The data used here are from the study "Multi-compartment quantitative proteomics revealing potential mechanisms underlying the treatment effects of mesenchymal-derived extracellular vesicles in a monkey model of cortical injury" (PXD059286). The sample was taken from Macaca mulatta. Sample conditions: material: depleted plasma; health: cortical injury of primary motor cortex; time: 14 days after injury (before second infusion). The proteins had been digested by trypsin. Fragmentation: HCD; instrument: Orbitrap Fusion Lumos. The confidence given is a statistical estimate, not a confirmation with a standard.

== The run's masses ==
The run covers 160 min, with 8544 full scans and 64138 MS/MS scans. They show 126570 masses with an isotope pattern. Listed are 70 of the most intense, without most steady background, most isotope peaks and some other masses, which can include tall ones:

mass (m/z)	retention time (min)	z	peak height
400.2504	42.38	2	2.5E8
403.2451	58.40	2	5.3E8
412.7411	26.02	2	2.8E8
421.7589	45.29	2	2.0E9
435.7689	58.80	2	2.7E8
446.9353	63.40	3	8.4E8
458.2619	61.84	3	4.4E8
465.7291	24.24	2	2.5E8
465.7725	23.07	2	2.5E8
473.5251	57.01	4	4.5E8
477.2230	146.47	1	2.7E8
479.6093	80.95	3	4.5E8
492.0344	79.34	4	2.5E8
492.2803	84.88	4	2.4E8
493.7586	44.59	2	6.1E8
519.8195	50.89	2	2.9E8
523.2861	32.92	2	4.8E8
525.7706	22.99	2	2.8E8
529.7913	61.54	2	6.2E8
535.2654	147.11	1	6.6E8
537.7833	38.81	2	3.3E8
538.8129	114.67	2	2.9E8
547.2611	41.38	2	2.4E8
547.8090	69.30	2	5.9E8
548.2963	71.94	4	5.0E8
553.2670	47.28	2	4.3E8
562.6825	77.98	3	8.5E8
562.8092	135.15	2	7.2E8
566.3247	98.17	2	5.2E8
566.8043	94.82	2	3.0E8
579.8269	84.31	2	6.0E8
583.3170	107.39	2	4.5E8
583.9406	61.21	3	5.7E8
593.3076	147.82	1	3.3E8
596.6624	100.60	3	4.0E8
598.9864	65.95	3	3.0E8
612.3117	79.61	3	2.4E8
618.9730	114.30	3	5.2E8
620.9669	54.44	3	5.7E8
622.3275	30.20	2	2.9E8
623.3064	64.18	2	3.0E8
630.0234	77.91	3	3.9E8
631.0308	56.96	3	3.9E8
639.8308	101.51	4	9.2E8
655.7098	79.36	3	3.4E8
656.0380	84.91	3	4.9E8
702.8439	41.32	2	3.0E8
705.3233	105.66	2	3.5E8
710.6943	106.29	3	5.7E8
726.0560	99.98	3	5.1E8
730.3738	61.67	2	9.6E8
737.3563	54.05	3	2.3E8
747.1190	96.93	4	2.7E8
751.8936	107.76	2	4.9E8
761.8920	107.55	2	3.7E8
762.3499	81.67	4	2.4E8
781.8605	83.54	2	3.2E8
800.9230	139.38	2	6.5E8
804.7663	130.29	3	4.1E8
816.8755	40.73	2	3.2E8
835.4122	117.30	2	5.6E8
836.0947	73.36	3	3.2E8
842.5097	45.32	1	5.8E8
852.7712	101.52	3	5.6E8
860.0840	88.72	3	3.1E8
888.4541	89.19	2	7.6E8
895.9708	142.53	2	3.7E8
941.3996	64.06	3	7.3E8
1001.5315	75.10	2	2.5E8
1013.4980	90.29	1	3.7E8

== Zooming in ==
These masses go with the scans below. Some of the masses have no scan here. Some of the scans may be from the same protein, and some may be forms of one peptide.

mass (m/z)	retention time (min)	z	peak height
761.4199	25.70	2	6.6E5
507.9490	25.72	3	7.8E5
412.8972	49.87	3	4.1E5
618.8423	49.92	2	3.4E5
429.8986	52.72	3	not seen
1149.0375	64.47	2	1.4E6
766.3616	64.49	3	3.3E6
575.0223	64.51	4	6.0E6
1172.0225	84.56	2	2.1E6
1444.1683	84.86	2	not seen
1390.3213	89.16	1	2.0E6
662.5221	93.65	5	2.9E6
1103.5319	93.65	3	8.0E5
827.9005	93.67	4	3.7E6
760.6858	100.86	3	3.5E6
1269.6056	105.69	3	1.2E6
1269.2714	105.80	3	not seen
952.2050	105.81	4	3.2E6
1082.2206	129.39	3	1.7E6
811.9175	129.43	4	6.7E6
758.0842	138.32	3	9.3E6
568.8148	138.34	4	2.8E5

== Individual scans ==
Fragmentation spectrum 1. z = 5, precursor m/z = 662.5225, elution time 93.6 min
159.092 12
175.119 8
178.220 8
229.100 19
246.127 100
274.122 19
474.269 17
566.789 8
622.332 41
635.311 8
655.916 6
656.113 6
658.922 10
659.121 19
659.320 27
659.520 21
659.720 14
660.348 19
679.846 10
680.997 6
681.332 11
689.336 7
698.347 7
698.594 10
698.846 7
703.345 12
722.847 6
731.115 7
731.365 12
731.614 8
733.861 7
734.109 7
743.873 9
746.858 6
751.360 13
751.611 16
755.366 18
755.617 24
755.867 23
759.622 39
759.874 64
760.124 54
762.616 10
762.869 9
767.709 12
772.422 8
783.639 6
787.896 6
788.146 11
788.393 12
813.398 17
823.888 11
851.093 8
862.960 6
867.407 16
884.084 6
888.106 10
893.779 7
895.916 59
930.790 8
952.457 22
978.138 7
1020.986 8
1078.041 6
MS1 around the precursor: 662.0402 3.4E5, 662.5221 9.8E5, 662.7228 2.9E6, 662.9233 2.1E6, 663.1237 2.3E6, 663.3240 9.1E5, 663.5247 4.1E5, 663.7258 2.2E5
Peptide matches: {"C[+57.0215]LNNQQLHFLHIGSC[+57.0215]QDGRQLEWGLER": "almost certain, 99%"}
Marked peaks:
- y1+, 175.119
- y4+, 474.269
- y5+, 660.348
- y10++, 622.332
- y11++, 679.846
- y12++, 743.873
- y13++, 823.888
- y14++, 867.407
- y15++, 895.916
- y16++, 952.457
- y16+++, 635.311
- y17++, 1020.986
- y17+++, 680.997
- y19+++, 767.709
- y20+++, 813.398
- y21+++, 851.093
- y22+++, 893.779
- b2+, 274.122
- b11++, 703.345
- b13++, 788.393
- a2+, 246.127
- parent-H2O^5, 658.922
- parent-NH3^5, 659.121
- imm. W, 159.092
- parent-NH3^5 M+1, 659.320
- parent-NH3^5 M+2, 659.520
- parent-NH3^5 M+3, 659.720
- y17+++ M+1, 681.332

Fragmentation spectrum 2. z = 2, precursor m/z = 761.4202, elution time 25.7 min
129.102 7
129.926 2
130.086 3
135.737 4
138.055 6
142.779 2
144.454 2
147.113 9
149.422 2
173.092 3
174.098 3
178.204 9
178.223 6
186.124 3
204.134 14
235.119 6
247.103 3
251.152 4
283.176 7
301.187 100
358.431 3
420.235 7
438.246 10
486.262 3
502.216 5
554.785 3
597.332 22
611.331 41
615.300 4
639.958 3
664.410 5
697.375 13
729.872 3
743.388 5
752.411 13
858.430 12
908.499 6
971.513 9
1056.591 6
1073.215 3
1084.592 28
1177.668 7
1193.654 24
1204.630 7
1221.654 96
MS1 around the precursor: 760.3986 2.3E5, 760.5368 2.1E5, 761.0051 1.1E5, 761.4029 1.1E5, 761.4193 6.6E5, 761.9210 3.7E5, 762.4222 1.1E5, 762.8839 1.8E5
Peptide matches: {"C[+57.0215]ANRKVEILHPGK": "almost certain, 99%"}
Marked peaks:
- y1+, 147.113
- y2+, 204.134
- y3+, 301.187
- y4+, 438.246
- y6+, 664.410
- b4+, 502.216
- b7+, 858.430
- b8+, 971.513
- b8++, 486.262
- b9+, 1084.592
- b10+, 1221.654
- b10++, 611.331
- y1-H2O+, 129.102
- y1-NH3+, 130.086
- y2-H2O+, 186.124
- y3-H2O+, 283.176
- y4-H2O+, 420.235
- b10-NH3+, 1204.630
- a10+, 1193.654
- parent-H2O++, 752.411
- internal HP, 235.119
- internal LH, 251.152

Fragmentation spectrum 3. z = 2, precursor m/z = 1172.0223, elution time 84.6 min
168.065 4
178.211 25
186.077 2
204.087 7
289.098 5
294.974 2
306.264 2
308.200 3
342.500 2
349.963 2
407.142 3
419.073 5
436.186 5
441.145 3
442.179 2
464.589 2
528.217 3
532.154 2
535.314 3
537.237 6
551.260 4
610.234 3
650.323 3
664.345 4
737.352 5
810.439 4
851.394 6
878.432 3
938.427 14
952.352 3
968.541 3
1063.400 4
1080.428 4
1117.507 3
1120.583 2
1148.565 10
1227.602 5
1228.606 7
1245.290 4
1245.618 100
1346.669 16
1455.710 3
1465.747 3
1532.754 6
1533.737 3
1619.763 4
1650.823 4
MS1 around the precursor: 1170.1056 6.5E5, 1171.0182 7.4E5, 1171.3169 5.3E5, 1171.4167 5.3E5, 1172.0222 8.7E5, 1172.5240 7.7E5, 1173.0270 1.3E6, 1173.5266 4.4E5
Peptide matches: {"YTC[+57.0215]QGNSWTPPISNSLTC[+57.0215]EK": "almost certain, 99%"}
Marked peaks:
- y3+, 436.186
- y4+, 537.237
- y5+, 650.323
- y6+, 737.352
- y7+, 851.394
- y8+, 938.427
- y10+, 1148.565
- y11+, 1245.618
- y12+, 1346.669
- y13+, 1532.754
- y14+, 1619.763
- b5+, 610.234
- y11-H2O+, 1227.602
- y11-NH3+, 1228.606
- b3-H2O+, 407.142
- b9-H2O+, 1080.428
- internal C[+57.0215]Q, 289.098
- internal PPI, 308.200

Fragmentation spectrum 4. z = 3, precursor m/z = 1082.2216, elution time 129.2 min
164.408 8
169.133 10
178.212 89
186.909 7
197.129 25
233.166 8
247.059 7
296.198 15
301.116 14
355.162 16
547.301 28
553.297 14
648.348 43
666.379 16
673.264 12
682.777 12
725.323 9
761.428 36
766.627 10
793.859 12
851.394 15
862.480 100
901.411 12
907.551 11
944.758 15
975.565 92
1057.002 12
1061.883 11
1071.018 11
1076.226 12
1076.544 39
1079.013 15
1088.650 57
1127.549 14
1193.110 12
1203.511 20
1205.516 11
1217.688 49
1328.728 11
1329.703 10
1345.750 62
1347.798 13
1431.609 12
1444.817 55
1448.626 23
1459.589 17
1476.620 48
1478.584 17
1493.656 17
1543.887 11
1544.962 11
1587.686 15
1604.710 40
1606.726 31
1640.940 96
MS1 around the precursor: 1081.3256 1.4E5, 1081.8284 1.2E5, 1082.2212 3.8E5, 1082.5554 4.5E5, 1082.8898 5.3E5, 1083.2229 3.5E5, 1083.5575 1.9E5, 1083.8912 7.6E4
Peptide matches: {"QGDVEC[+57.0215]QRTEC[+57.0215]IKPVVQEILTITPFQR": "almost certain, 99%"}
Marked peaks:
- y4+, 547.301
- y5+, 648.348
- y6+, 761.428
- y7+, 862.480
- y8+, 975.565
- y9+, 1088.650
- y10+, 1217.688
- y11+, 1345.750
- y12+, 1444.817
- y13+, 1543.887
- y14+, 1640.940
- b3+, 301.116
- b10+, 1203.511
- b12+, 1476.620
- b13+, 1604.710
- b14++, 851.394
- b18++, 1079.013
- y11-NH3+, 1328.728
- b11-H2O++, 673.264
- b12-NH3+, 1459.589
- b13-NH3+, 1587.686
- b13-H2O++, 793.859
- a12+, 1448.626
- parent-H2O+++, 1076.226
- parent-NH3+++, 1076.544
- internal PV-CO, 169.133
- internal PV, 197.129
- internal PVV, 296.198
- internal PVVQE, 553.297
- internal PVVQEI, 666.379

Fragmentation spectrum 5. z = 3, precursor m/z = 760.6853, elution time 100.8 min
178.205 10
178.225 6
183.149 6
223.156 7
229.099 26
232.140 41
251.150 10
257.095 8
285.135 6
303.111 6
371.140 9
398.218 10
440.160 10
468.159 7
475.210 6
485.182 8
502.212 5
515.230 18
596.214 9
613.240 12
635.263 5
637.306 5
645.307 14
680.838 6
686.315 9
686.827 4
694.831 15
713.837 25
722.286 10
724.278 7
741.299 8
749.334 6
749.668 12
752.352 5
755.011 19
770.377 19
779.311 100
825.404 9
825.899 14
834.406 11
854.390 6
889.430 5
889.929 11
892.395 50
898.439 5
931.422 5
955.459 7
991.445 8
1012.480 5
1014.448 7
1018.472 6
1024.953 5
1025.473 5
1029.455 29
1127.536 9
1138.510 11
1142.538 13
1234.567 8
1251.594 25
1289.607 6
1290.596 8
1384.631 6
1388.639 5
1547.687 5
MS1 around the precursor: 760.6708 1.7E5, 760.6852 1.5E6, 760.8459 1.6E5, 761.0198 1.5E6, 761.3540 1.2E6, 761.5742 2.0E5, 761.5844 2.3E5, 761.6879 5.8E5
Peptide matches: {"C[+39.9949]LNNQQLHFLHIGSC[+57.0215]QDGR": "more likely than not, 75%"}
Marked peaks:
- y2+, 232.140
- y5+, 635.263
- y6+, 722.286
- y7+, 779.311
- y8+, 892.395
- y9+, 1029.455
- y9++, 515.230
- y10+, 1142.538
- y11+, 1289.607
- y11++, 645.307
- y12++, 713.837
- y13++, 770.377
- y14++, 834.406
- y15++, 898.439
- y16++, 955.459
- y16+++, 637.306
- y17++, 1012.480
- b2+, 257.095
- b3+, 371.140
- b4+, 485.182
- b5+, 613.240
- b6+, 741.299
- b7+, 854.390
- b8+, 991.445
- b9+, 1138.510
- b10+, 1251.594
- b11++, 694.831
- b17++, 1024.953
- y14-H2O++, 825.404
- y14-NH3++, 825.899
- y15-H2O++, 889.430
- y15-NH3++, 889.929
- b4-NH3+, 468.159
- b5-NH3+, 596.214
- b6-NH3+, 724.278
- b10-NH3+, 1234.567
- b11-NH3++, 686.315
- a2+, 229.099
- parent-NH3+++, 755.011
- internal LH-CO, 223.156
- internal LH, 251.150
- internal HF, 285.135
- internal LHF, 398.218

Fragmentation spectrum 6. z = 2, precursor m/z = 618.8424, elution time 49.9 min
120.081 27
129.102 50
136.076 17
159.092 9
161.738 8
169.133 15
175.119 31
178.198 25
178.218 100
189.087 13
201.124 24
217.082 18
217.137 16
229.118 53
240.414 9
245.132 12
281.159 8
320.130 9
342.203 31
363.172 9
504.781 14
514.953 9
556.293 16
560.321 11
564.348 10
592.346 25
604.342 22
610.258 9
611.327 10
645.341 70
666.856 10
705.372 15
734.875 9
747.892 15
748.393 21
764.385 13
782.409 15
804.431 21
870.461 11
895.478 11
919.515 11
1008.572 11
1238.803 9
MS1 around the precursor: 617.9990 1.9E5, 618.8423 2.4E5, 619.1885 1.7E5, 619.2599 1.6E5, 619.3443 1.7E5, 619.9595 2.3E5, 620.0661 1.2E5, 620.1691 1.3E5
Peptide matches: {"VEILHPGKC[+57.0215]LA": "almost certain, 99%"}
Marked peaks:
- y3+, 363.172
- y6+, 645.341
- y7+, 782.409
- y8+, 895.478
- y9+, 1008.572
- y9++, 504.781
- b2+, 229.118
- b3+, 342.203
- b5+, 592.346
- a2+, 201.124
- a5+, 564.348
- internal PGKC[+57.0215]L, 556.293

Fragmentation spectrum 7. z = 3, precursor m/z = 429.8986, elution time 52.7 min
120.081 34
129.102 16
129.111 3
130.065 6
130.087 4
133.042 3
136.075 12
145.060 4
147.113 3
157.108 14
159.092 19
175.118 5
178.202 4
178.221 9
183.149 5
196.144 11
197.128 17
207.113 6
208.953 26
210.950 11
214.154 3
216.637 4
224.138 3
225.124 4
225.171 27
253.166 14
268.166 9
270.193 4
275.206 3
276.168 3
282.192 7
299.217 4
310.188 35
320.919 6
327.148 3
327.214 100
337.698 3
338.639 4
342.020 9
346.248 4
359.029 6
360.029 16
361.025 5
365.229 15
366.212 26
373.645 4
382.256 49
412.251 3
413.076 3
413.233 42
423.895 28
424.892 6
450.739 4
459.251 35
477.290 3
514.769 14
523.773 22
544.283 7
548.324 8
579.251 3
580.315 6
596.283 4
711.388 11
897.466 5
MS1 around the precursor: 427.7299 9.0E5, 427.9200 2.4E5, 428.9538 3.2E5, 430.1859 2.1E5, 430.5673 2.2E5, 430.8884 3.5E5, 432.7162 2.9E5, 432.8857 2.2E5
Peptide matches: {"QLEWGLERTR": "almost certain, 99%"}
Marked peaks:
- y1+, 175.118
- y2+, 276.168
- y3++, 216.637
- y5++, 337.698
- y6++, 366.212
- y7++, 459.251
- y8++, 523.773
- y9++, 580.315
- y1-H2O+, 157.108
- y4-NH3+, 544.283
- y7-NH3++, 450.739
- y8-H2O++, 514.769
- b2-H2O+, 224.138
- b2-NH3+, 225.124
- b5-H2O+, 596.283
- a2+, 214.154
- parent-H2O+++, 423.895
- imm. W, 159.092

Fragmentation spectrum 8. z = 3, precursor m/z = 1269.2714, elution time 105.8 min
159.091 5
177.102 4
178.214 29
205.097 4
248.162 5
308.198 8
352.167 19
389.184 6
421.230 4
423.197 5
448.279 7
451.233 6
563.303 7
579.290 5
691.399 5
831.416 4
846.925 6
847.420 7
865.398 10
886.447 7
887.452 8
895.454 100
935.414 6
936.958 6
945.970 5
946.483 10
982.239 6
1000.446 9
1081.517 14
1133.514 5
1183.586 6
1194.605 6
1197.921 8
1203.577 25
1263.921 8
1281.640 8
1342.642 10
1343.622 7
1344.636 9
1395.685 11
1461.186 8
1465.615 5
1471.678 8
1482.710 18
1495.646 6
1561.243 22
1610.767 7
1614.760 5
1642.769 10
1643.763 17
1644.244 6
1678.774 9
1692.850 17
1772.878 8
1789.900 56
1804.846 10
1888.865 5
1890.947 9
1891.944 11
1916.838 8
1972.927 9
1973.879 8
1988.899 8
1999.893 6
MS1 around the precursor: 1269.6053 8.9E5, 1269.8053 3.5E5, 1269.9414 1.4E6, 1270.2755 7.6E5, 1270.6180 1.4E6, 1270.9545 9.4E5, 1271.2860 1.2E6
Peptide matches: {"GFFVAGPSRYTC[+57.0215]QGNSWTPPISNSLTC[+57.0215]EKDSLTK": "almost certain, 99%"}
Marked peaks:
- y2+, 248.162
- y4+, 448.279
- y5+, 563.303
- y6+, 691.399
- y9+, 1081.517
- y10+, 1194.605
- y11+, 1281.640
- y12+, 1395.685
- y13+, 1482.710
- y15+, 1692.850
- y15++, 846.925
- y16+, 1789.900
- y16++, 895.454
- y17+, 1890.947
- y17++, 945.970
- b2+, 205.097
- b3+, 352.167
- b4+, 451.233
- b6+, 579.290
- b11+, 1183.586
- b12+, 1343.622
- b13+, 1471.678
- b16++, 865.398
- y16-NH3+, 1772.878
- y16-H2O++, 886.447
- b18-NH3+, 1999.893
- b18-NH3++, 1000.446
- a2+, 177.102
- internal PPI, 308.198
- imm. W, 159.091
- y15++ M+1, 847.420
- b12+ M+1, 1344.636
- y17+ M+1, 1891.944

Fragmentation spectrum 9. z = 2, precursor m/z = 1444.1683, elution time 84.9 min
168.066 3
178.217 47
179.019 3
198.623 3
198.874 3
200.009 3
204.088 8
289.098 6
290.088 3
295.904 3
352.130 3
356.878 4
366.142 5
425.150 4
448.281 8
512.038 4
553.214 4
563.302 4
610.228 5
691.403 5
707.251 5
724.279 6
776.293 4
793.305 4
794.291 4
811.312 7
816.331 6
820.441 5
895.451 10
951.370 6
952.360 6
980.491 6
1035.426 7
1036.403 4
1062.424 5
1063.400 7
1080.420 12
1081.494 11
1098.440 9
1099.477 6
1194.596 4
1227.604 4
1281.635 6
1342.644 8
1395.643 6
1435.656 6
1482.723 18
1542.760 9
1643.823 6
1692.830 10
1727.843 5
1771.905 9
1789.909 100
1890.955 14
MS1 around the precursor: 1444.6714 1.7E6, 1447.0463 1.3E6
Relative to scan 3, the neutral mass is about 544.29 Da heavier. Recurring here: scan 3's b5+. Shifted by that mass: scan 3's y3+ to 980.491 (y8+ here), y5+ to 1194.596 (y10+ here), y6+ to 1281.635 (y11+ here), y8+ to 1482.723 (y13+ here), y10+ to 1692.830 (y15+ here).
Peptide matches: {"YTC[+57.0215]QGNSWTPPISNSLTC[+57.0215]EKDSLTK": "almost certain, 99%"}
Marked peaks:
- y4+, 448.281
- y5+, 563.302
- y6+, 691.403
- y7+, 820.441
- y8+, 980.491
- y10+, 1194.596
- y11+, 1281.635
- y13+, 1482.723
- y15+, 1692.830
- y16+, 1789.909
- y16++, 895.451
- y17+, 1890.955
- b3+, 425.150
- b4+, 553.214
- b5+, 610.228
- b6+, 724.279
- b7+, 811.312
- b9+, 1098.440
- y16-H2O+, 1771.905
- b6-NH3+, 707.251
- b7-H2O+, 793.305
- b7-NH3+, 794.291
- b9-H2O+, 1080.420
- parent-NH3++, 1435.656
- internal C[+57.0215]Q, 289.098

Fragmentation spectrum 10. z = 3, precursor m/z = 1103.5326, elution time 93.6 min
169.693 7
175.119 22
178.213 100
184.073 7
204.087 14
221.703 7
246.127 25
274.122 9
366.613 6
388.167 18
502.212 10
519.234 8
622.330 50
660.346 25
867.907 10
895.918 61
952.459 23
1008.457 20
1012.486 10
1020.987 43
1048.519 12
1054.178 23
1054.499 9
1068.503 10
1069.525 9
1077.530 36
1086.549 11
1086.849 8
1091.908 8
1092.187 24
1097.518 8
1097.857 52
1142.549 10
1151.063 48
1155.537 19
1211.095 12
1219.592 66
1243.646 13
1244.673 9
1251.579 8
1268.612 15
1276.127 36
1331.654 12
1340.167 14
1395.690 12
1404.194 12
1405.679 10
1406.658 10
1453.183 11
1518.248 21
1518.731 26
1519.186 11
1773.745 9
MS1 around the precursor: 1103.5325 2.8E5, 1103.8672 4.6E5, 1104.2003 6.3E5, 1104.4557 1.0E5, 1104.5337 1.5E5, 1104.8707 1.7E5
Same neutral mass as scan 1, at another charge and at about the same time. Shared peaks include scan 1's b2+, y1+, y5+, y10++, y15++, y16++ and y17++.
Peptide matches: {"C[+57.0215]LNNQQLHFLHIGSC[+57.0215]QDGRQLEWGLER": "almost certain, 99%"}
Marked peaks:
- y1+, 175.119
- y5+, 660.346
- y10+, 1243.646
- y10++, 622.330
- y15++, 895.918
- y16++, 952.459
- y17++, 1020.987
- y18++, 1077.530
- y19++, 1151.063
- y20++, 1219.592
- y21++, 1276.127
- y22++, 1340.167
- y23++, 1404.194
- y25++, 1518.248
- b2+, 274.122
- b3+, 388.167
- b4+, 502.212
- b9+, 1155.537
- b10+, 1268.612
- b11+, 1405.679
- y19-NH3++, 1142.549
- y22-NH3++, 1331.654
- y23-NH3++, 1395.690
- a2+, 246.127
- parent-H2O+++, 1097.518
- parent-NH3+++, 1097.857

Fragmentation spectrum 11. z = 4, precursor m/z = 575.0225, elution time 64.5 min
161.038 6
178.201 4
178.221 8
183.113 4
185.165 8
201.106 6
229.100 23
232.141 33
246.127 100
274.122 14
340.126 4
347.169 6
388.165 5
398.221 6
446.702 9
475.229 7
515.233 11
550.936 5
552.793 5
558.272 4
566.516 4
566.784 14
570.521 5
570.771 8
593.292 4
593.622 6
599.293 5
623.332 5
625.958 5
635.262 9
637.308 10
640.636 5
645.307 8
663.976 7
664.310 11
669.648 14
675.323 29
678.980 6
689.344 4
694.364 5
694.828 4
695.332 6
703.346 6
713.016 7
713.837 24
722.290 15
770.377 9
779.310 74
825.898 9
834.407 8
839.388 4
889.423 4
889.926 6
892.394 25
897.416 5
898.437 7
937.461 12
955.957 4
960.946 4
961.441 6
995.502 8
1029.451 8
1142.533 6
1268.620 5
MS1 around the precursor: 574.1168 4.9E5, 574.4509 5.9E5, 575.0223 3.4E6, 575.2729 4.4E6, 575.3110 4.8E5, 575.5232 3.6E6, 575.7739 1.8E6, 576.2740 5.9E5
Compared with scan 10, the neutral mass is about 1011.52 Da lighter. Shared peaks include scan 10's b2+, b3+ and b10+. Moved by the same mass, divided by the ion's charge: that scan's y16++ to 446.702 (y8++ here), y17++ to 515.233 (y9++ here), y19++ to 645.307 (y11++ here), y20++ to 713.837 (y12++ here), y21++ to 770.377 (y13++ here).
Peptide matches: {"C[+57.0215]LNNQQLHFLHIGSC[+57.0215]QDGR": "almost certain, 99%"}
Marked peaks:
- y2+, 232.141
- y3+, 347.169
- y4+, 475.229
- y5+, 635.262
- y6+, 722.290
- y7+, 779.310
- y8+, 892.394
- y8++, 446.702
- y9+, 1029.451
- y9++, 515.233
- y10+, 1142.533
- y11++, 645.307
- y12++, 713.837
- y13++, 770.377
- y14++, 834.407
- y15++, 898.437
- y15+++, 599.293
- y16+++, 637.308
- y17+++, 675.323
- y18+++, 713.016
- b2+, 274.122
- b3+, 388.165
- b10+, 1268.620
- b11++, 703.346
- y14-NH3++, 825.898
- y15-NH3++, 889.926
- b11-NH3++, 694.828
- a2+, 246.127
- parent-H2O++++, 570.521
- parent-NH3++++, 570.771
- internal LHF, 398.221
- b11-NH3++ M+1, 695.332

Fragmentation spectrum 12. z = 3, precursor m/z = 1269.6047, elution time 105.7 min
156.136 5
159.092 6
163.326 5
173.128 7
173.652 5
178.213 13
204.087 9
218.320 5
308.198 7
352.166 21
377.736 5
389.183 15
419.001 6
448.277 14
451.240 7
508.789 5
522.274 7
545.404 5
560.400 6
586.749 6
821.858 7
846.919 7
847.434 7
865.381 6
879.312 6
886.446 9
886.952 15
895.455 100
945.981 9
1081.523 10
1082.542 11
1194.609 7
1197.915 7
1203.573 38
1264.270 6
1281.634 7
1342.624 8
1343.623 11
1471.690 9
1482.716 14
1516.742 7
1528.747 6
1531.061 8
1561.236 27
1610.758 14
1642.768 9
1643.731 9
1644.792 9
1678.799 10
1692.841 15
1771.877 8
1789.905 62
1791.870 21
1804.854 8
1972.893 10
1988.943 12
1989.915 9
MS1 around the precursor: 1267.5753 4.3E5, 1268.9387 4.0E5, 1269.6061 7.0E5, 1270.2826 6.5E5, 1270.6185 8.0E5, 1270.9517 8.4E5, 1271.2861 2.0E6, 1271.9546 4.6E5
Peptide matches: {"GFFVAGPSRYTC[+57.0215]QGNSWTPPISNSLTC[+57.0215]EKDSLTK via the M+1 peak": "highly likely, 85%"}
Marked peaks:
- y4+, 448.277
- y9+, 1081.523
- y10+, 1194.609
- y11+, 1281.634
- y13+, 1482.716
- y15+, 1692.841
- y15++, 846.919
- y16+, 1789.905
- y16++, 895.455
- y17++, 945.981
- b3+, 352.166
- b4+, 451.240
- b5+, 522.274
- b10+, 1082.542
- b12+, 1343.623
- b13+, 1471.690
- b15+, 1642.768
- b16++, 865.381
- y16-H2O+, 1771.877
- y16-H2O++, 886.446
- y16-NH3++, 886.952
- internal PPI, 308.198
- imm. W, 159.092

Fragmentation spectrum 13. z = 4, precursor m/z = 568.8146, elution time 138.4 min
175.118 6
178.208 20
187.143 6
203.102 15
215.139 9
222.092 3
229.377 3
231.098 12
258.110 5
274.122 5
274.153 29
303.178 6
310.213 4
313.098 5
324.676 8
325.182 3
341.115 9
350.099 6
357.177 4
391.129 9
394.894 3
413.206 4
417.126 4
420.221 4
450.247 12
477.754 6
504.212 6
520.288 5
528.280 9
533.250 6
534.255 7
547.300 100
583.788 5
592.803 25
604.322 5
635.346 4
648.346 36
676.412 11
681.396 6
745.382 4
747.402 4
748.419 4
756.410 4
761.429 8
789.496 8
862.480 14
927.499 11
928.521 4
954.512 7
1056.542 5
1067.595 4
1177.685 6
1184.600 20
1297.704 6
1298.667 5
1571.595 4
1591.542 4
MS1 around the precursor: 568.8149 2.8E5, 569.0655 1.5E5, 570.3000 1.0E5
Relative to scan 4, this peptide measures about 972.41 Da lighter. Shared peaks include scan 4's y4+, y5+, y6+ and y7+. Moved by the same mass, divided by the ion's charge: that scan's b10+ to 231.098 (b2+ here), b12+ to 504.212 (b4+ here), b18++ to 592.803 (b10++ here).
Peptide matches: {"TEC[+57.0215]IKPVVQEILTITPFQR": "almost certain, 99%"}
Marked peaks:
- y1+, 175.118
- y2+, 303.178
- y3+, 450.247
- y4+, 547.300
- y4++, 274.153
- y5+, 648.346
- y5++, 324.676
- y6+, 761.429
- y7+, 862.480
- b2+, 231.098
- b3+, 391.129
- b4+, 504.212
- b8+, 927.499
- b9++, 528.280
- b10+, 1184.600
- b10++, 592.803
- b13++, 756.410
- b13-H2O++, 747.402
- a2+, 203.102
- internal LT-CO, 187.143
- internal LT, 215.139
- internal QE, 258.110
- internal C[+57.0215]I, 274.122
- internal VQE, 357.177

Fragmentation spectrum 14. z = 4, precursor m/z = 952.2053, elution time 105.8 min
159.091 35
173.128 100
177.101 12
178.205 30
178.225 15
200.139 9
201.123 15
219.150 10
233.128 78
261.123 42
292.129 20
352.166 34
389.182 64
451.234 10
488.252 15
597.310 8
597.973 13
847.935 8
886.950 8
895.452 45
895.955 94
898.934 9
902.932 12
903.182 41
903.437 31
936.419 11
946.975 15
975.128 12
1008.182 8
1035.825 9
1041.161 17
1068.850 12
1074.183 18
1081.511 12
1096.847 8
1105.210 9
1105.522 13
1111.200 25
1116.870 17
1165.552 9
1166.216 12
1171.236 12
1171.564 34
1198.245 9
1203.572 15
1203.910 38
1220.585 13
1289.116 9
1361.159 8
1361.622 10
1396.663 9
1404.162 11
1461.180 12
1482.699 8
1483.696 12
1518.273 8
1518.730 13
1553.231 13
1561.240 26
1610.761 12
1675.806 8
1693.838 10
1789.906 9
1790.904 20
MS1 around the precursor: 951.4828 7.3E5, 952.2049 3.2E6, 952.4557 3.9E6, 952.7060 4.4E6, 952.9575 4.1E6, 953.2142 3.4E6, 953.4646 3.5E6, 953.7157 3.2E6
Same neutral mass as scan 8, in a different charge state and at about the same time. Shared peaks include scan 8's b3+, b4+, y9+, y13+, y16+ and y16++.
Peptide matches: {"GFFVAGPSRYTC[+57.0215]QGNSWTPPISNSLTC[+57.0215]EKDSLTK": "about even, 60%"}
Marked peaks:
- y9+, 1081.511
- y13+, 1482.699
- y16+, 1789.906
- y16++, 895.452
- y16+++, 597.310
- b3+, 352.166
- b4+, 451.234
- b33+++, 1220.585
- y15-NH3+, 1675.806
- y16-NH3++, 886.950
- a2+, 177.101
- imm. W, 159.091
- y16++ M+1, 895.955
- y13+ M+1, 1483.696

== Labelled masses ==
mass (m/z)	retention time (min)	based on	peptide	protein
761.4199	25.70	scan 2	C[+57.0215]ANRKVEILHPGK	Complement component C6 (F7HG52)
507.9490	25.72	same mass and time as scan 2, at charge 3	C[+57.0215]ANRKVEILHPGK	Complement component C6 (F7HG52)
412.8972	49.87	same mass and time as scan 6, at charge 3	VEILHPGKC[+57.0215]LA	Complement component C6 (F7HG52)
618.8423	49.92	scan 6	VEILHPGKC[+57.0215]LA	Complement component C6 (F7HG52)
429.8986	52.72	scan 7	QLEWGLERTR	Complement component C6 (F7HG52)
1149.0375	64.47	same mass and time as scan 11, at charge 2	C[+57.0215]LNNQQLHFLHIGSC[+57.0215]QDGR	Complement component C6 (F7HG52)
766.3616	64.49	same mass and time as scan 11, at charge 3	C[+57.0215]LNNQQLHFLHIGSC[+57.0215]QDGR	Complement component C6 (F7HG52)
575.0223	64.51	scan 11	C[+57.0215]LNNQQLHFLHIGSC[+57.0215]QDGR	Complement component C6 (F7HG52)
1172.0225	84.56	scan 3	YTC[+57.0215]QGNSWTPPISNSLTC[+57.0215]EK	Complement component C6 (F7HG52)
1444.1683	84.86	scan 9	YTC[+57.0215]QGNSWTPPISNSLTC[+57.0215]EKDSLTK	Complement component C6 (F7HG52)
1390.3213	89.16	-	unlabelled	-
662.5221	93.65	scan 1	C[+57.0215]LNNQQLHFLHIGSC[+57.0215]QDGRQLEWGLER	Complement component C6 (F7HG52)
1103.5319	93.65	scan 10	C[+57.0215]LNNQQLHFLHIGSC[+57.0215]QDGRQLEWGLER	Complement component C6 (F7HG52)
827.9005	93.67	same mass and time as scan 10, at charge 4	C[+57.0215]LNNQQLHFLHIGSC[+57.0215]QDGRQLEWGLER	Complement component C6 (F7HG52)
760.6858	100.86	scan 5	C[+39.9949]LNNQQLHFLHIGSC[+57.0215]QDGR (uncertain)	Complement component C6 (F7HG52), if the peptide is right
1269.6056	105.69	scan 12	GFFVAGPSRYTC[+57.0215]QGNSWTPPISNSLTC[+57.0215]EKDSLTK via the M+1 peak	Complement component C6 (F7HG52)
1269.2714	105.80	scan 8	GFFVAGPSRYTC[+57.0215]QGNSWTPPISNSLTC[+57.0215]EKDSLTK	Complement component C6 (F7HG52)
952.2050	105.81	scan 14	GFFVAGPSRYTC[+57.0215]QGNSWTPPISNSLTC[+57.0215]EKDSLTK (uncertain)	Complement component C6 (F7HG52), if the peptide is right
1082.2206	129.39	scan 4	QGDVEC[+57.0215]QRTEC[+57.0215]IKPVVQEILTITPFQR	Complement component C6 (F7HG52)
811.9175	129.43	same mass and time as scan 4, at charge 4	QGDVEC[+57.0215]QRTEC[+57.0215]IKPVVQEILTITPFQR	Complement component C6 (F7HG52)
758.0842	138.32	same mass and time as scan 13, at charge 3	TEC[+57.0215]IKPVVQEILTITPFQR	Complement component C6 (F7HG52)
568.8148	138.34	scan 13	TEC[+57.0215]IKPVVQEILTITPFQR	Complement component C6 (F7HG52)

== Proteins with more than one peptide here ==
- Scans 1, 2, 3, 4, 6, 7, 8, 9, 10, 11, 12 and 13: 10 peptides of Complement component C6 (C6, F7HG52). These scans cover residues 722-748, 763-796, 851-879 and 947-962 of its 962 residues. Scans 5 and 14 may belong here too.